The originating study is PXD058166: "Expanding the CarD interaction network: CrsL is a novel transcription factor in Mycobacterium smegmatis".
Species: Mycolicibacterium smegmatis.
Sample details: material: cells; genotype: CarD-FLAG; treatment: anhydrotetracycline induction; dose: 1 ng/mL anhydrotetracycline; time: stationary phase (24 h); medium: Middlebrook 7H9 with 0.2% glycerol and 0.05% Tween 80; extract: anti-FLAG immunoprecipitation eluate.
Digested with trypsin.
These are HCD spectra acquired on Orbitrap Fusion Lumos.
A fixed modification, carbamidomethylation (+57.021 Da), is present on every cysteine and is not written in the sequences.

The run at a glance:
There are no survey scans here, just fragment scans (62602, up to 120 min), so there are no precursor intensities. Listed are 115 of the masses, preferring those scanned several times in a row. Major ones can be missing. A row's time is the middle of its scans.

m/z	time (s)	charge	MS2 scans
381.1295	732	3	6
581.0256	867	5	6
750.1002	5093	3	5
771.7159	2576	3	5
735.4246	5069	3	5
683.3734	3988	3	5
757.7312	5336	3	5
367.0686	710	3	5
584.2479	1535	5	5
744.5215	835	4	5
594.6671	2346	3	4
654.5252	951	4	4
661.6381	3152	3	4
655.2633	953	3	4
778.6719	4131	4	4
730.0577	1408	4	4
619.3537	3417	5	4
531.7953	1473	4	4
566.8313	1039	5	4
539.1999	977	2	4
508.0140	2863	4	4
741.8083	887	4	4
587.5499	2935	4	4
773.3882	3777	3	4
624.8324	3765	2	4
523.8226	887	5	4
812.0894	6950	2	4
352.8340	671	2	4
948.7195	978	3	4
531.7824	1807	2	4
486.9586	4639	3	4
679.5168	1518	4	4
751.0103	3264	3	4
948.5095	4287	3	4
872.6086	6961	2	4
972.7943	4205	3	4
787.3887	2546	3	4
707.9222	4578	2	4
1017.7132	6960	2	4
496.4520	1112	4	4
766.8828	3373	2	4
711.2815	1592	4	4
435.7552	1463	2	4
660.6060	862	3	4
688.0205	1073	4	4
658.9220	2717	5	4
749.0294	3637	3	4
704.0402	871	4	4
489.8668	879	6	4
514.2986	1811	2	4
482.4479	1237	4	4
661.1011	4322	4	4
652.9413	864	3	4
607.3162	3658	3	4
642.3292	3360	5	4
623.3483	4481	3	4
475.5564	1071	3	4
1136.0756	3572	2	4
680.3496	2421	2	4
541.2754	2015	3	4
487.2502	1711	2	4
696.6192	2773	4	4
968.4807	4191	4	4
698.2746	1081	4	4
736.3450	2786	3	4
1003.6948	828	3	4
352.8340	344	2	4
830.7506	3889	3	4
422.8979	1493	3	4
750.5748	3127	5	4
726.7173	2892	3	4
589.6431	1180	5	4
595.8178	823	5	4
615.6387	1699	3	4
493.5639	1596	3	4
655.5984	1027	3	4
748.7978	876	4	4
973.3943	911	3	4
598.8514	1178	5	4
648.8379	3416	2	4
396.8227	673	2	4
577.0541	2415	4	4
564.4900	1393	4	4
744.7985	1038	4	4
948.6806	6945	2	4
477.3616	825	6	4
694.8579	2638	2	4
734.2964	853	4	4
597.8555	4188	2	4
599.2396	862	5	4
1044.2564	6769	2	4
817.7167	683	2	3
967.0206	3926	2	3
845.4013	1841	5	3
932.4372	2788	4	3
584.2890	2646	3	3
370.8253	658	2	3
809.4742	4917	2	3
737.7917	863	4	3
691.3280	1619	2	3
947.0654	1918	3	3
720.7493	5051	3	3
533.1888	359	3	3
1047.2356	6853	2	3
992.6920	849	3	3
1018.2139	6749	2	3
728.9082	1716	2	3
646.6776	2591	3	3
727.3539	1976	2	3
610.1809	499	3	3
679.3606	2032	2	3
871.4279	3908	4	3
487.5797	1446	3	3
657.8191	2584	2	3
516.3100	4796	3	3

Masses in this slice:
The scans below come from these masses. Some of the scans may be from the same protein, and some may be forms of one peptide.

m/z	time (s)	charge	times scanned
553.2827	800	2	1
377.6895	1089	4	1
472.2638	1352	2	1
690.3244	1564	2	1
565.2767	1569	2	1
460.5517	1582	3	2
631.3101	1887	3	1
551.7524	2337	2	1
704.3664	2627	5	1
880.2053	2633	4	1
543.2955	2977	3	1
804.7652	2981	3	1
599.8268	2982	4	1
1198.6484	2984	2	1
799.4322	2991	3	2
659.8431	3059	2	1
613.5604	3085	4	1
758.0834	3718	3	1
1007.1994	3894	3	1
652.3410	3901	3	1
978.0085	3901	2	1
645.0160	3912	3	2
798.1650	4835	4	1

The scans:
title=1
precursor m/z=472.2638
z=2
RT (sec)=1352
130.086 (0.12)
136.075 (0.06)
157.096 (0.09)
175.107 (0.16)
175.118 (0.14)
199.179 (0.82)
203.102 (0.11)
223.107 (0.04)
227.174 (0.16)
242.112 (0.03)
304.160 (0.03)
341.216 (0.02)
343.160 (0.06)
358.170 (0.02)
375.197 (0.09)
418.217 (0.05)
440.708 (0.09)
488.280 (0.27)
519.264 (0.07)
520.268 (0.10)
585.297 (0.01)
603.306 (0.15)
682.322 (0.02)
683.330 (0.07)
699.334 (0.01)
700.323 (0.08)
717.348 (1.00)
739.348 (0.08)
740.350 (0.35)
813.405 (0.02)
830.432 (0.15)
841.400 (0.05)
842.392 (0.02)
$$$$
Peak annotations: 175.118 -> y1, 304.160 -> y2, 375.197 -> y3, 488.280 -> y4, 603.306 -> y5, 717.348 -> y6, 830.432 -> y7, 227.174 -> b2, 341.216 -> b3, 358.170 -> y3-NH3, 585.297 -> y5-H2O, 699.334 -> y6-H2O, 700.323 -> y6-NH3, 813.405 -> y7-NH3, 199.179 -> a2, 343.160 -> int(IND)
Call: IINDLAER
Estimated probability: 0.99
Probable co-eluting peptide: TTGYTGWR (2+), giving 203.102 -> b2, 418.217 -> y3, 519.264 -> y4, 682.322 -> y5, 739.348 -> y6

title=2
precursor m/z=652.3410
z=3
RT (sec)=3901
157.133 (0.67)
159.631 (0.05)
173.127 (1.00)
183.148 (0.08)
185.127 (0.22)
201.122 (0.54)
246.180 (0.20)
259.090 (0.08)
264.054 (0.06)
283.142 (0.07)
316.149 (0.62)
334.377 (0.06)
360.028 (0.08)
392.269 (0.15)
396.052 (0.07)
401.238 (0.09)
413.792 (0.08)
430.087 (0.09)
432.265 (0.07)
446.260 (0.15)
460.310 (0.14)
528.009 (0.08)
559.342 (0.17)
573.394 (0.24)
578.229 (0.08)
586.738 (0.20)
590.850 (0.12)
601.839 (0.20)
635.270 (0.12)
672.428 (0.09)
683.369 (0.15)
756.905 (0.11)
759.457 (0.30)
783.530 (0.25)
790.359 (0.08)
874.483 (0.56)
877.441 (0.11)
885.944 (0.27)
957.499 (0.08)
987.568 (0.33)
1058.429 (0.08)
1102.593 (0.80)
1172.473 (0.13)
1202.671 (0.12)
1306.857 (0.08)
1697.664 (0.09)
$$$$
Peak annotations: 246.180 -> y2, 460.310 -> y4, 573.394 -> y5, 783.530 -> y7, 392.269 -> y7++, 1202.671 -> y11, 601.839 -> y11++, 683.369 -> y12++, 756.905 -> y13++, 885.944 -> y15++, 185.127 -> b2, 1058.429 -> b9, 1172.473 -> b10, 877.441 -> y15-NH3++, 157.133 -> a2
Call: ALEEFYPADNPIITIVK + a sodium ion in place of a proton (+21.982 Da) (site open)
Estimated probability: 0.90

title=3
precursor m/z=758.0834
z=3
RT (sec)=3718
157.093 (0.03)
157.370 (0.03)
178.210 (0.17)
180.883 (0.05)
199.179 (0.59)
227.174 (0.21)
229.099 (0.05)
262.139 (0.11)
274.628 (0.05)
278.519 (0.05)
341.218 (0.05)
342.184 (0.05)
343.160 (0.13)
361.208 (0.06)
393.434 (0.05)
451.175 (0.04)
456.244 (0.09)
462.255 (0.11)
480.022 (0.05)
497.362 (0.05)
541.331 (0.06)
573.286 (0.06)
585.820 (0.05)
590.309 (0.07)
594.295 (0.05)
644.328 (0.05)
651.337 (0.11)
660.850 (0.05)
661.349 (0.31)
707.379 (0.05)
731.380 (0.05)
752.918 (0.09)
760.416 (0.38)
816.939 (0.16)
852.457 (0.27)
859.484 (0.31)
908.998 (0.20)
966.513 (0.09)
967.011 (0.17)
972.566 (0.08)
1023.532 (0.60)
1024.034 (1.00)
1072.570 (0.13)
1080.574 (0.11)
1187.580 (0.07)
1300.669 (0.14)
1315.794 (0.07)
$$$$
Peak annotations: 262.139 -> y2, 361.208 -> y3, 462.255 -> y4, 590.309 -> y5, 661.349 -> y6, 760.416 -> y7, 859.484 -> y8, 972.566 -> y9, 816.939 -> y14++, 852.457 -> y15++, 908.998 -> y16++, 966.513 -> y17++, 1023.532 -> y18++, 227.174 -> b2, 341.218 -> b3, 456.244 -> b4, 1072.570 -> b9, 1300.669 -> b11, 707.379 -> b12++, 573.286 -> y5-NH3, 644.328 -> y6-NH3, 199.179 -> a2, 229.099 -> int(PM), 342.184 -> int(PMI), 343.160 -> int(IND), 967.011 -> y17++ isotope, 1024.034 -> y18++ isotope
Call: IINDLAERFPMIVVAQTVDK
Estimated probability: 0.99

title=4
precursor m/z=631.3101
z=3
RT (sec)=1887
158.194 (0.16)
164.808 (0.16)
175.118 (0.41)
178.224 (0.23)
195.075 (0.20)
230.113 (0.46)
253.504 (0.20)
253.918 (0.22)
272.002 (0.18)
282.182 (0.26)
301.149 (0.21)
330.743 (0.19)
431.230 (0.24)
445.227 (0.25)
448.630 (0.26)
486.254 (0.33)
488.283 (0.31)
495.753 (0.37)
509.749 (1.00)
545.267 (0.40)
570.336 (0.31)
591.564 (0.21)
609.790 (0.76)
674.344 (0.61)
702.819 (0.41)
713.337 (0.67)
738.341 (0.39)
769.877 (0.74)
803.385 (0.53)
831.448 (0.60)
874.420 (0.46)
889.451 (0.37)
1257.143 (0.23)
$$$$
Peak annotations: 175.118 -> y1, 488.283 -> y4, 674.344 -> y6, 803.385 -> y7, 874.420 -> y8, 713.337 -> y12++, 769.877 -> y13++, 889.451 -> b7, 445.227 -> b7++, 509.749 -> b8++, 545.267 -> b9++, 609.790 -> b10++, 702.819 -> b12++, 738.341 -> b13++
Call: (-17.03)-QEILERHEAEADAIER
Estimated probability: 0.99

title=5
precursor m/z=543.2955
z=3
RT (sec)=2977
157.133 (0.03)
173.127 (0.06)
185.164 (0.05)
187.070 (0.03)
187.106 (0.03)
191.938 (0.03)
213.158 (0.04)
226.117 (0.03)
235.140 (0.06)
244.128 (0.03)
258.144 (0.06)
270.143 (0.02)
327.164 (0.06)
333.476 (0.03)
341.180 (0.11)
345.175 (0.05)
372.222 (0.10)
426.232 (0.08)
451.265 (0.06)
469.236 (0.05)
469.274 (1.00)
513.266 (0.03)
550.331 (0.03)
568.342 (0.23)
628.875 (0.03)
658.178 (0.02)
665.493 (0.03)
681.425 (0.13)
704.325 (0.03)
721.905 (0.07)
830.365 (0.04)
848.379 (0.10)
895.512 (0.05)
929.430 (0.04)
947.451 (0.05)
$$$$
Peak annotations: 372.222 -> y3, 469.274 -> y4, 235.140 -> y4++, 568.342 -> y5, 681.425 -> y6, 895.512 -> y8, 244.128 -> b3, 345.175 -> b4, 848.379 -> b9, 947.451 -> b10, 258.144 -> y2-NH3, 451.265 -> y4-H2O, 226.117 -> b3-H2O, 327.164 -> b4-H2O, 426.232 -> b5-H2O, 513.266 -> b6-H2O, 830.365 -> b9-H2O, 929.430 -> b10-H2O, 185.164 -> int(VL-CO), 187.070 -> int(AD), 187.106 -> int(VS), 213.158 -> int(VL)
Call: SGVTVSMADVLVPPQK
Estimated probability: 0.99

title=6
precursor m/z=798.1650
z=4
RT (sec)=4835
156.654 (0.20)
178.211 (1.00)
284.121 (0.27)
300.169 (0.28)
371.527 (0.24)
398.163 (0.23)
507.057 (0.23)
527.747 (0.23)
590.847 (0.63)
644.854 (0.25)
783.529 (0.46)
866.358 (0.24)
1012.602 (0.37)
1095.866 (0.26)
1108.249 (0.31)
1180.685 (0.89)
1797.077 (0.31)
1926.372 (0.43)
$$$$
Peak annotations: 783.529 -> y7, 1012.602 -> y9, 1180.685 -> y11, 590.847 -> y11++, 300.169 -> b2, 284.121 -> int(PAD), 398.163 -> int(PADN)
Call: IWQDATEEVGKALEEFYPADNPIITIVK
Estimated probability: 0.60

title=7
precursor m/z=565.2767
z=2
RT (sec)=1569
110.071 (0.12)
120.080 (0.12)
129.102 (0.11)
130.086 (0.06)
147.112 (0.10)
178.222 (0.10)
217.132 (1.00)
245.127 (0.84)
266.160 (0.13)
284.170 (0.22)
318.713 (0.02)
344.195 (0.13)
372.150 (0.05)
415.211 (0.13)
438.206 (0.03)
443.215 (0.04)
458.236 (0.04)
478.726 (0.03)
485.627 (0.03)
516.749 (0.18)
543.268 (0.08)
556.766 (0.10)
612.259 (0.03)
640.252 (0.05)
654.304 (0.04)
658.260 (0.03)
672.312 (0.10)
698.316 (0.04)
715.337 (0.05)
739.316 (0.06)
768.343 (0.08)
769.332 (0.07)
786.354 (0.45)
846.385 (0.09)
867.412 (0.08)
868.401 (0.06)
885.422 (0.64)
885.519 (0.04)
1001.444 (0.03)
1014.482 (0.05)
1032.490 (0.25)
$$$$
Peak annotations: 147.112 -> y1, 284.170 -> y2, 415.211 -> y3, 543.268 -> y4, 672.312 -> y5, 786.354 -> y6, 885.422 -> y7, 443.215 -> y7++, 1032.490 -> y8, 516.749 -> y8++, 245.127 -> b2, 344.195 -> b3, 458.236 -> b4, 715.337 -> b6, 846.385 -> b7, 129.102 -> y1-H2O, 130.086 -> y1-NH3, 266.160 -> y2-H2O, 654.304 -> y5-H2O, 768.343 -> y6-H2O, 769.332 -> y6-NH3, 867.412 -> y7-H2O, 868.401 -> y7-NH3, 1014.482 -> y8-H2O, 698.316 -> b6-NH3, 217.132 -> a2, 556.766 -> precursor-NH3++, 372.150 -> int(NEQ), 110.071 -> H immonium, 120.080 -> F immonium
Call: PFVNEQMHK
Estimated probability: 0.99

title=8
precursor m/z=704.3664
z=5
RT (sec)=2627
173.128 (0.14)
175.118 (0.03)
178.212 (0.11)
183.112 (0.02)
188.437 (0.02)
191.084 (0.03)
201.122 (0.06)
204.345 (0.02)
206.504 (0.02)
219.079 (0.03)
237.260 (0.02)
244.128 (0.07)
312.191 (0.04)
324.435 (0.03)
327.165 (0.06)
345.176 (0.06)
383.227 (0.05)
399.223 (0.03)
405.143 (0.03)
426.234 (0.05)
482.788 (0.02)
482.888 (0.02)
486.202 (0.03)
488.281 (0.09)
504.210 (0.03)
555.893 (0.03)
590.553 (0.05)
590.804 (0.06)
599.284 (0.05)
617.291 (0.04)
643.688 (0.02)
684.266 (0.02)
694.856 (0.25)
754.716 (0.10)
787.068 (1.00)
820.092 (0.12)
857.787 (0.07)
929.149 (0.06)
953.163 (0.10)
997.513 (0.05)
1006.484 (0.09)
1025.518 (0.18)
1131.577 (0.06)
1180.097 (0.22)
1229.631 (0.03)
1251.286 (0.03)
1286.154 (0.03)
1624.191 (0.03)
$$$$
Against scan 5, the neutral mass is about 1889.93 Da heavier. Shared peaks include that scan's b3 and b4. Moved by the same mass, divided by the ion's charge: that scan's y4++ to 1180.097 (y20++ here).
Peak annotations: 175.118 -> y1, 488.281 -> y4, 1131.577 -> y19++, 754.716 -> y19+++, 1180.097 -> y20++, 787.068 -> y20+++, 1229.631 -> y21++, 820.092 -> y21+++, 857.787 -> y22+++, 929.149 -> y24+++, 1025.518 -> y27+++, 244.128 -> b3, 345.176 -> b4, 327.165 -> b4-H2O, 426.234 -> b5-H2O, 173.128 -> int(VT-CO), 183.112 -> int(VT-H2O), 191.084 -> int(SM-CO), 201.122 -> int(VT), 219.079 -> int(SM), 399.223 -> int(ADVL), 405.143 -> int(SMAD)
Call: SGVTVSMADVLVPPQKQEILERHEAEADAIER
Estimated probability: 0.90

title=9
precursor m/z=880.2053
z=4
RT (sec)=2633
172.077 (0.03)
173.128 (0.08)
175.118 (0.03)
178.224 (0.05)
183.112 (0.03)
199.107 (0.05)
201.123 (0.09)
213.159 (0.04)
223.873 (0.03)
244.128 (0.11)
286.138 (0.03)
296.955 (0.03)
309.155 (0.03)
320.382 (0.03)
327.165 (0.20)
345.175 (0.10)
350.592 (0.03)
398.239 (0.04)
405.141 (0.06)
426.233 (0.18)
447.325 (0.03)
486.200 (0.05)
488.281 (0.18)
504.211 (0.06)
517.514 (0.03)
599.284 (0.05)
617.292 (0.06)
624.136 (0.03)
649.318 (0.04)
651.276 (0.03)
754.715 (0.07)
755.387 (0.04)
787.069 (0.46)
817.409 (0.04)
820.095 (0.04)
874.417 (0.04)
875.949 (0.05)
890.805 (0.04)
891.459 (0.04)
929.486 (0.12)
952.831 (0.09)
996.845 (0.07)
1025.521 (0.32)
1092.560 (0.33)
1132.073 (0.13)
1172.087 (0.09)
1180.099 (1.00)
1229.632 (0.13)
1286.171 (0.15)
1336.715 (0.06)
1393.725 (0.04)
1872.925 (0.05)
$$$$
The same neutral mass as scan 8, in a different charge state and at about the same time. Recurring here: scan 8's y1, y4, y19+++, y20++, y20+++, y21++, y21+++ and y27+++.
Peak annotations: 175.118 -> y1, 488.281 -> y4, 874.417 -> y8, 754.715 -> y19+++, 1180.099 -> y20++, 787.069 -> y20+++, 1229.632 -> y21++, 820.095 -> y21+++, 1286.171 -> y22++, 890.805 -> y23+++, 952.831 -> y25+++, 1025.521 -> y27+++, 244.128 -> b3, 345.175 -> b4, 817.409 -> y14-H2O++, 327.165 -> b4-H2O, 426.233 -> b5-H2O, 875.949 -> precursor-NH3++++, 173.128 -> int(VT-CO), 183.112 -> int(VT-H2O), 201.123 -> int(VT), 213.159 -> int(VL), 286.138 -> int(ADV), 405.141 -> int(SMAD)
Call: SGVTVSMADVLVPPQKQEILERHEAEADAIER
Estimated probability: 0.90

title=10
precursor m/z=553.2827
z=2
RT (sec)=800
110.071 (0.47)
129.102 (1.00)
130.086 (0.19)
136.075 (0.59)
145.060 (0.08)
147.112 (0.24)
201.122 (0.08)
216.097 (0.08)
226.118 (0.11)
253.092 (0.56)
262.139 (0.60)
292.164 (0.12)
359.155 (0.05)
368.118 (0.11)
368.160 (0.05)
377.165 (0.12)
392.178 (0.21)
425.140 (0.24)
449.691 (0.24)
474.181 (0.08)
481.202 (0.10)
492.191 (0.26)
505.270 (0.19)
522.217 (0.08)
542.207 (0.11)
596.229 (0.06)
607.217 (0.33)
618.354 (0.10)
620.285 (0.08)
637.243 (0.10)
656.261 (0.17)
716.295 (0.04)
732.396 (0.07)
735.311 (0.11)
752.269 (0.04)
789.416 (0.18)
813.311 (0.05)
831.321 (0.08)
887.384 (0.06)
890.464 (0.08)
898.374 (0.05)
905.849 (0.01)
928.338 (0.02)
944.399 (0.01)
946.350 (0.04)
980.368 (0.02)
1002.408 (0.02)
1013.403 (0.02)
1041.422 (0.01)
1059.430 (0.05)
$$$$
Peak annotations: 505.270 -> y4, 618.354 -> y5, 732.396 -> y6, 789.416 -> y7, 890.464 -> y8, 145.060 -> b2, 216.097 -> b3
Call: SGATGNLTQTR
Estimated probability: 0.90

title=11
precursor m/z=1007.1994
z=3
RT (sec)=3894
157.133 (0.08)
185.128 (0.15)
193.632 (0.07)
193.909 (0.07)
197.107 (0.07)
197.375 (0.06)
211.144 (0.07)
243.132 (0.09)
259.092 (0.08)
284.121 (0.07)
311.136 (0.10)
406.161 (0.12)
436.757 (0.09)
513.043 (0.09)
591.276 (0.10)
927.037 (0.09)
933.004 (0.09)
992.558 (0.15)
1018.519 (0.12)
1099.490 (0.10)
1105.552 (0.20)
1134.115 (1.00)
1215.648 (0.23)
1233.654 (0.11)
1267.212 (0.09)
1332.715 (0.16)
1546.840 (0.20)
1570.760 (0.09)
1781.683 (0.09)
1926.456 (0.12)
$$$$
Compared with scan 2, this peptide measures about 1064.58 Da heavier. The peaks in common include that scan's b2. Shifted by that mass, divided by the ion's charge: scan 2's y11++ to 1134.115 (y22++ here), y12++ to 1215.648 (y23++ here).
Peak annotations: 1018.519 -> y10, 1105.552 -> y11, 1233.654 -> y12, 1332.715 -> y13, 1546.840 -> y15, 992.558 -> y19++, 1134.115 -> y22++, 1215.648 -> y23++, 185.128 -> b2, 157.133 -> a2, 211.144 -> int(PI), 243.132 -> int(LE), 259.092 -> int(EE), 284.121 -> int(PAD), 311.136 -> int(FY), 406.161 -> int(EEF)
Call: ALEEFYPADNPIITIVKSGATGNLTQTR
Estimated probability: 0.90

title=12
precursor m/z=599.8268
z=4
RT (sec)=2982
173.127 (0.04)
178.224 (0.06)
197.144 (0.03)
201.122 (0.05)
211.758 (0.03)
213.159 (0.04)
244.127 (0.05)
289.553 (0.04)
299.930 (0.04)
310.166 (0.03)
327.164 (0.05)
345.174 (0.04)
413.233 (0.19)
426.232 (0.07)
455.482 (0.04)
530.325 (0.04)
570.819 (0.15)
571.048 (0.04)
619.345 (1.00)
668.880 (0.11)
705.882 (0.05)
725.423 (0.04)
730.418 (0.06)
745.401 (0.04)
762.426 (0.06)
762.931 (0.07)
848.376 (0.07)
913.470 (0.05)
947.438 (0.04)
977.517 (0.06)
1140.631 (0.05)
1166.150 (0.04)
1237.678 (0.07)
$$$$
Against scan 5, the neutral mass is about 768.41 Da heavier. The peaks in common include that scan's b3, b4, b9 and b10. Shifted by that mass, divided by the ion's charge: scan 5's y3 to 1140.631 (y9 here), y4 to 1237.678 (y10 here), y4++ to 619.345 (y10++ here).
Peak annotations: 530.325 -> y4, 1140.631 -> y9, 570.819 -> y9++, 1237.678 -> y10, 619.345 -> y10++, 413.233 -> y10+++, 668.880 -> y11++, 725.423 -> y12++, 244.127 -> b3, 345.174 -> b4, 848.376 -> b9, 947.438 -> b10, 327.164 -> b4-H2O, 426.232 -> b5-H2O, 173.127 -> int(VT-CO), 201.122 -> int(VT), 213.159 -> int(VL)
Call: SGVTVSMADVLVPPQKQEILER
Estimated probability: 0.90

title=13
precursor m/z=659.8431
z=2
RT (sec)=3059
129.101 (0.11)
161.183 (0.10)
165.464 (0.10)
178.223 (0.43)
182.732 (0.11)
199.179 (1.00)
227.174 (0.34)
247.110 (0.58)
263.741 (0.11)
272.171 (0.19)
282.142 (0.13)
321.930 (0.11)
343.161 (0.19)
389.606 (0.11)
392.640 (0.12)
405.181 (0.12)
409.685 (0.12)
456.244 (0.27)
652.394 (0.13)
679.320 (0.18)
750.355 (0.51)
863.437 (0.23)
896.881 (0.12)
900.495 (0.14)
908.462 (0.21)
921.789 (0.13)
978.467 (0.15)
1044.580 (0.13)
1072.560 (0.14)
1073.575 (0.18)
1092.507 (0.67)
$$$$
Compared with scan 1, the neutral mass is about 375.16 Da heavier. The peaks in common include that scan's b2. Shifted by that mass: that scan's y2 to 679.320 (y5 here), y3 to 750.355 (y6 here), y4 to 863.437 (y7 here), y5 to 978.467 (y8 here), y6 to 1092.507 (y9 here).
Peak annotations: 247.110 -> y2, 679.320 -> y5, 750.355 -> y6, 863.437 -> y7, 978.467 -> y8, 1092.507 -> y9, 227.174 -> b2, 456.244 -> b4, 199.179 -> a2, 343.161 -> int(IND)
Call: IINDLAERFPM
Estimated probability: 0.99

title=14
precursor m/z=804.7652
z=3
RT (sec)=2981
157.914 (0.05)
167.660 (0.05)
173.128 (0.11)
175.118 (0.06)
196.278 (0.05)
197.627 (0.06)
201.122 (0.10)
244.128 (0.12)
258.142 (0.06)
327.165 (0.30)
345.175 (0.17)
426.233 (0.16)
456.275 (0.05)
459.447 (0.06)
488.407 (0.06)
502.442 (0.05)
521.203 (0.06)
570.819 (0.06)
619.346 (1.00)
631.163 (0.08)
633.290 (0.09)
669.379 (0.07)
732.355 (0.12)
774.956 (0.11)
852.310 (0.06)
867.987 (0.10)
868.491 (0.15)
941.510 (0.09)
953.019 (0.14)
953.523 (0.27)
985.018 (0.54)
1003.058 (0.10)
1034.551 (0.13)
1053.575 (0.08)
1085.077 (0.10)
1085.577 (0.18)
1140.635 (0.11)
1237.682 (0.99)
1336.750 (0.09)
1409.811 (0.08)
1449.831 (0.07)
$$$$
Against scan 12, this peptide measures about 16.00 Da heavier. The peaks in common include scan 12's b3, b4, y9, y9++, y10 and y10++.
Peak annotations: 175.118 -> y1, 1140.635 -> y9, 570.819 -> y9++, 1237.682 -> y10, 619.346 -> y10++, 1336.750 -> y11, 1449.831 -> y12, 774.956 -> y13++, 867.987 -> y15++, 941.510 -> y16++, 985.018 -> y17++, 1034.551 -> y18++, 1085.077 -> y19++, 244.128 -> b3, 345.175 -> b4, 953.019 -> y17-CH4SO++, 327.165 -> b4-H2O, 426.233 -> b5-H2O, 173.128 -> int(VT-CO), 201.122 -> int(VT), 258.142 -> int(GVT), 868.491 -> y15++ isotope, 953.523 -> y17-CH4SO++ isotope, 1085.577 -> y19++ isotope
Call: SGVTVSM(+15.99)ADVLVPPQKQEILER
Estimated probability: 0.99

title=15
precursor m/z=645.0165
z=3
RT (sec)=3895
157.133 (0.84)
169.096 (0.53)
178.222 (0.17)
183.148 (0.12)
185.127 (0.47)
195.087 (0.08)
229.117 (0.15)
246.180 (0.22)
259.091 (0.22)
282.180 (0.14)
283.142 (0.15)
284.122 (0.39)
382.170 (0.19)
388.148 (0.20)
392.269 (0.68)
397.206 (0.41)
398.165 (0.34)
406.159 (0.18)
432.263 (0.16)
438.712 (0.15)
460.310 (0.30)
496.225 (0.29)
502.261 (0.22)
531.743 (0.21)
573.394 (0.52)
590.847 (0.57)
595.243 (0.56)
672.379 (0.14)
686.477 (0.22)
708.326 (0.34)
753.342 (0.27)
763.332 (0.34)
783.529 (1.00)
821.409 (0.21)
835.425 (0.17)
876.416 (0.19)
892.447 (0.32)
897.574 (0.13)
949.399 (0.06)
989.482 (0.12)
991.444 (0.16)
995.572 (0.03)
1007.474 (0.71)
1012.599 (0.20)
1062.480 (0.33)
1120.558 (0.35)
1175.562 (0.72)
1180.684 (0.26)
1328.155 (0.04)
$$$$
Against scan 2, this peptide measures about 21.97 Da lighter. Shared peaks include that scan's b2, y2, y4, y5, y7 and y7++. Moved by the same mass, divided by the ion's charge: that scan's y11 to 1180.684, y11++ to 590.847, y12++ to 672.379.
Peak annotations: 246.180 -> y2, 460.310 -> y4, 573.394 -> y5, 686.477 -> y6, 783.529 -> y7, 392.269 -> y7++, 897.574 -> y8, 1012.599 -> y9, 1180.684 -> y11, 590.847 -> y11++, 672.379 -> y12++, 185.127 -> b2, 753.342 -> b6, 995.572 -> y9-NH3, 157.133 -> a2, 284.122 -> int(PAD), 388.148 -> int(EEF-H2O), 398.165 -> int(PADN), 406.159 -> int(EEF)
Call: ALEEFYPADNPIITIVK
Estimated probability: 0.99

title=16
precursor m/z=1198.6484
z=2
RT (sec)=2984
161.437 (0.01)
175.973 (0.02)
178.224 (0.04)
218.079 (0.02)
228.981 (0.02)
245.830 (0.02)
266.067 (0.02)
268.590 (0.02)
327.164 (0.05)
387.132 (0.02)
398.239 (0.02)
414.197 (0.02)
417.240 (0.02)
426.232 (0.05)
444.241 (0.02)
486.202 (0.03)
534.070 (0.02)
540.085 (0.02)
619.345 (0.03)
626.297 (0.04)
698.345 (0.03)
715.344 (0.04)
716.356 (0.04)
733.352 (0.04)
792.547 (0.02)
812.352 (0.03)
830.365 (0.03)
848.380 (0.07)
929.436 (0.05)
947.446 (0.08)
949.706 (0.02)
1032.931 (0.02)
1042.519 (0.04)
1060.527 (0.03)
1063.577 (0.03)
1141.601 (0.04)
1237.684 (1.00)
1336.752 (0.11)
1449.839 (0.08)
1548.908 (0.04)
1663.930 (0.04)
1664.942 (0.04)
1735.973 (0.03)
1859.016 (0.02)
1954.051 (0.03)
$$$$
The same neutral mass as scan 12, in a different charge state and at about the same time. Shared peaks include scan 12's b9, b10 and y10.
Peak annotations: 417.240 -> y3, 1237.684 -> y10, 1336.752 -> y11, 1449.839 -> y12, 1548.908 -> y13, 1663.930 -> y14, 444.241 -> b5, 733.352 -> b8, 848.380 -> b9, 947.446 -> b10, 1060.527 -> b11, 327.164 -> b4-H2O, 426.232 -> b5-H2O, 715.344 -> b8-H2O, 830.365 -> b9-H2O, 929.436 -> b10-H2O, 1042.519 -> b11-H2O, 1664.942 -> y14 isotope
Call: SGVTVSMADVLVPPQKQEILER
Estimated probability: 0.90

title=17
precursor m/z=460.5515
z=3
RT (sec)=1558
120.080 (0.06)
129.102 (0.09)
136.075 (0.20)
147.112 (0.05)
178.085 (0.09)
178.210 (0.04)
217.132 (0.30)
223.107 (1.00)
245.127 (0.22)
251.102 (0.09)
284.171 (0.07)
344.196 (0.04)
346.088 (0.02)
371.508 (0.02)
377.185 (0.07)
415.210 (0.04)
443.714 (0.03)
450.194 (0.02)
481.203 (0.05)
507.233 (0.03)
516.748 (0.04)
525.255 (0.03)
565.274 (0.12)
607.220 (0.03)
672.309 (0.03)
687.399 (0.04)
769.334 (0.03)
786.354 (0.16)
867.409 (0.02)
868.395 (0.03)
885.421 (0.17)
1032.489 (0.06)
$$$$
Relative to scan 7, the neutral mass is about 250.09 Da heavier. Recurring here: that scan's y1, y2, y3, y5, y6, y7, y8 and y8++.
Peak annotations: 147.112 -> y1, 284.171 -> y2, 415.210 -> y3, 672.309 -> y5, 786.354 -> y6, 885.421 -> y7, 1032.489 -> y8, 516.748 -> y8++, 565.274 -> y9++, 377.185 -> y9+++, 251.102 -> b2, 129.102 -> y1-H2O, 525.255 -> y4-H2O, 769.334 -> y6-NH3, 867.409 -> y7-H2O, 868.395 -> y7-NH3, 223.107 -> a2, 217.132 -> int(PF-CO), 245.127 -> int(PF), 344.196 -> int(PFV), 120.080 -> F immonium, 136.075 -> Y immonium
Call: SYPFVNEQMHK
Estimated probability: 0.99

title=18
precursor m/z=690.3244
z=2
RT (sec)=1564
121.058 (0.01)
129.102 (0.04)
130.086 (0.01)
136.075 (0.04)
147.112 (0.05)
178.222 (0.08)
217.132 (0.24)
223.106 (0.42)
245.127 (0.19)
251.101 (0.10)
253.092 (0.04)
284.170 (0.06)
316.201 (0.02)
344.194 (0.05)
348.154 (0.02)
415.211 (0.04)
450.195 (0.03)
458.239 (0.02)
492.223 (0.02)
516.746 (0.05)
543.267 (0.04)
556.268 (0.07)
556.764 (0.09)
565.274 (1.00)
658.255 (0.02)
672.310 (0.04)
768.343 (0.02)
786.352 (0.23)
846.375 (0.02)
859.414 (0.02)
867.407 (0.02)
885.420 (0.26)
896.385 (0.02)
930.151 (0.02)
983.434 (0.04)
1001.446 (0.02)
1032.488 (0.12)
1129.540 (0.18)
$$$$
The same neutral mass as scan 17, in a different charge state and at about the same time. The peaks in common include that scan's y2, y3, y5, y6, y7, y8, y8++ and y9++.
Peak annotations: 147.112 -> y1, 284.170 -> y2, 415.211 -> y3, 543.267 -> y4, 672.310 -> y5, 786.352 -> y6, 885.420 -> y7, 1032.488 -> y8, 516.746 -> y8++, 1129.540 -> y9, 565.274 -> y9++, 251.101 -> b2, 348.154 -> b3, 129.102 -> y1-H2O, 130.086 -> y1-NH3, 768.343 -> y6-H2O, 867.407 -> y7-H2O, 556.268 -> y9-H2O++, 556.764 -> y9-NH3++, 223.106 -> a2, 217.132 -> int(PF-CO), 245.127 -> int(PF), 344.194 -> int(PFV), 458.239 -> int(PFVN), 136.075 -> Y immonium
Call: SYPFVNEQMHK
Estimated probability: 0.99

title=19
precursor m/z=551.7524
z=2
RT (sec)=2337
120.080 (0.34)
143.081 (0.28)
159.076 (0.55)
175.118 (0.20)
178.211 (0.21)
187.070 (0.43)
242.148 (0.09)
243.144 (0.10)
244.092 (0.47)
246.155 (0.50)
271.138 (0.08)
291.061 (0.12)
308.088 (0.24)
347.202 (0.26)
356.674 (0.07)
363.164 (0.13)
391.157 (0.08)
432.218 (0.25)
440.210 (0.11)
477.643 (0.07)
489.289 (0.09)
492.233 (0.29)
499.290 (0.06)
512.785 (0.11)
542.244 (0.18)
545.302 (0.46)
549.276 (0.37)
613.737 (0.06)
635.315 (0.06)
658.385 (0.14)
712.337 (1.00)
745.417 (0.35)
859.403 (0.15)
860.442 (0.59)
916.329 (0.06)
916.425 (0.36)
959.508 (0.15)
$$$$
Peak annotations: 175.118 -> y1, 347.202 -> y3, 549.276 -> y4, 712.337 -> y5, 356.674 -> y5++, 859.403 -> y6, 916.425 -> y7, 187.070 -> b2, 244.092 -> b3, 391.157 -> b4, 159.076 -> a2, 363.164 -> a4, 120.080 -> F immonium
Call: DAGFYW(+15.99)ATR
Estimated probability: 0.90

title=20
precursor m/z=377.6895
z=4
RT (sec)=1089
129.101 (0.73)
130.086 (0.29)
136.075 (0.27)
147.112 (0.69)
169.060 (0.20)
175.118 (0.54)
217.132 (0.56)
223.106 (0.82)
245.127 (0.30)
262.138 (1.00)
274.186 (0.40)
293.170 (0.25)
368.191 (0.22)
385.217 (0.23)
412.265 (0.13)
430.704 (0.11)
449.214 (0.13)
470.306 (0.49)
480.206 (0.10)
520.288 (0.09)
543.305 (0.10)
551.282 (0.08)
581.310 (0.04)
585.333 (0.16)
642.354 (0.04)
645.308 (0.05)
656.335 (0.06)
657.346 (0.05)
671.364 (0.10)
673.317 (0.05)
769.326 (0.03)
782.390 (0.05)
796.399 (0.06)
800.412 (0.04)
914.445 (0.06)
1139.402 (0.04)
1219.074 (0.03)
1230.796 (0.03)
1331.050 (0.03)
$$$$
Against scan 18, the neutral mass is about 128.09 Da heavier. The peaks in common include scan 18's y1. Shifted by that mass: that scan's y2 to 412.265 (y3 here), y3 to 543.305 (y4 here), y4 to 671.364 (y5 here), y5 to 800.412 (y6 here), y6 to 914.445 (y7 here).
Peak annotations: 147.112 -> y1, 412.265 -> y3, 543.305 -> y4, 671.364 -> y5, 800.412 -> y6, 914.445 -> y7, 129.101 -> y1-H2O, 130.086 -> y1-NH3, 782.390 -> y6-H2O, 449.214 -> y7-NH3++, 223.106 -> a2, 136.075 -> Y immonium
Call: SYPFVNEQMHKK
Estimated probability: 0.99

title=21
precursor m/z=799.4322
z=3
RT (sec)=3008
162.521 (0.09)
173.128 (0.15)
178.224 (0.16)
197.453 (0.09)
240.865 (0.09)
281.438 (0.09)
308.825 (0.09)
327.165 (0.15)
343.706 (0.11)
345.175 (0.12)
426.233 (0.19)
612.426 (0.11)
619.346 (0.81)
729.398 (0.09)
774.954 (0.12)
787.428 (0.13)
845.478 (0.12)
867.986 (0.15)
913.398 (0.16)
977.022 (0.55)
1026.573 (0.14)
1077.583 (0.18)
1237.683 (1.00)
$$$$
Same neutral mass as scan 12, at another charge and at about the same time. Recurring here: that scan's b4, y10 and y10++.
Peak annotations: 787.428 -> y6, 1237.683 -> y10, 619.346 -> y10++, 774.954 -> y13++, 867.986 -> y15++, 977.022 -> y17++, 345.175 -> b4, 327.165 -> b4-H2O, 426.233 -> b5-H2O
Call: SGVTVSMADVLVPPQKQEILER
Estimated probability: 0.90

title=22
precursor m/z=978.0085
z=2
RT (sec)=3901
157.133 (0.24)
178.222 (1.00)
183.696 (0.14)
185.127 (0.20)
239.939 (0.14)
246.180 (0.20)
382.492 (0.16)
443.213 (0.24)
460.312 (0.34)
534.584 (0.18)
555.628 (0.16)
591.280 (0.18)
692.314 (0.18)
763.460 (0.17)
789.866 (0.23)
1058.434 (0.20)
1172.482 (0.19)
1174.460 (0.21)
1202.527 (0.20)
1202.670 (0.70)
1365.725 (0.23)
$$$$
Same neutral mass as scan 2, at another charge and at about the same time. Shared peaks include that scan's b2, b9, b10, y2, y4 and y11.
Peak annotations: 246.180 -> y2, 460.312 -> y4, 1202.670 -> y11, 1365.725 -> y12, 185.127 -> b2, 443.213 -> b4, 1058.434 -> b9, 1172.482 -> b10, 157.133 -> a2
Call: ALEEFYPADNPIITIVK + a sodium ion in place of a proton (+21.982 Da) (site open)
Estimated probability: 0.90

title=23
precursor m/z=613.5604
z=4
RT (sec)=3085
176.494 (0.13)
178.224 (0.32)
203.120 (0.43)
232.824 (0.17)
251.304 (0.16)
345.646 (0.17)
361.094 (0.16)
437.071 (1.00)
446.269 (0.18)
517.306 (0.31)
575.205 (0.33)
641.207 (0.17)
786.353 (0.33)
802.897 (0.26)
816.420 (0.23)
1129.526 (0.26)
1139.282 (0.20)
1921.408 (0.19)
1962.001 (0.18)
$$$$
Peak annotations: 786.353 -> y6, 1129.526 -> y9, 802.897 -> y13++, 203.120 -> a2
Call: VMFNELLPKSYPFVNEQMHK
Estimated probability: 0.60

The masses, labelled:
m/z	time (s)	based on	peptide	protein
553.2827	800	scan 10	SGATGNLTQTR	rpoC
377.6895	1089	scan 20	SYPFVNEQMHKK	rpoC
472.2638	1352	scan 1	IINDLAER	rpoC
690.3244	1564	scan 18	SYPFVNEQMHK	rpoC
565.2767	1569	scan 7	PFVNEQMHK	rpoC
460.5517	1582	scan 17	SYPFVNEQMHK	rpoC
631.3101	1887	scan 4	(-17.03)-QEILERHEAEADAIER	rpoC
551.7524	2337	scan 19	DAGFYW(+15.99)ATR	rpoC
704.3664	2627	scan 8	SGVTVSMADVLVPPQKQEILERHEAEADAIER	rpoC
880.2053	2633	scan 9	SGVTVSMADVLVPPQKQEILERHEAEADAIER	rpoC
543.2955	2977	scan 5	SGVTVSMADVLVPPQK	rpoC
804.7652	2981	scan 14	SGVTVSM(+15.99)ADVLVPPQKQEILER	rpoC
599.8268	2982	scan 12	SGVTVSMADVLVPPQKQEILER	rpoC
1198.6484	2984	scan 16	SGVTVSMADVLVPPQKQEILER	rpoC
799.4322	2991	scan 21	SGVTVSMADVLVPPQKQEILER	rpoC
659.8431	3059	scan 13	IINDLAERFPM	rpoC
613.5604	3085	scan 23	VMFNELLPKSYPFVNEQMHK (uncertain)	rpoC, if the peptide is right
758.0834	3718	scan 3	IINDLAERFPMIVVAQTVDK	rpoC
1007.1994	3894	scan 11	ALEEFYPADNPIITIVKSGATGNLTQTR	rpoC
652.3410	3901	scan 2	ALEEFYPADNPIITIVK and a sodium ion in place of a proton (+21.982 Da), position not fixed by the fragments	rpoC
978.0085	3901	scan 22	ALEEFYPADNPIITIVK and a sodium ion in place of a proton (+21.982 Da), position not fixed by the fragments	rpoC
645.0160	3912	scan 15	ALEEFYPADNPIITIVK	rpoC
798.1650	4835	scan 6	IWQDATEEVGKALEEFYPADNPIITIVK (uncertain)	rpoC, if the peptide is right

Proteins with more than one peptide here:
- Scans 1, 2, 3, 4, 5, 7, 8, 9, 10, 11, 12, 13, 14, 15, 16, 17, 18, 19, 20, 21 and 22: 14 peptides of DNA-directed RNA polymerase subunit beta' (rpoC, A0QS66). These scans cover residues 679-690, 695-714, 717-757 and 787-814 of its 1317 residues. Scans 6 and 23 may belong here too.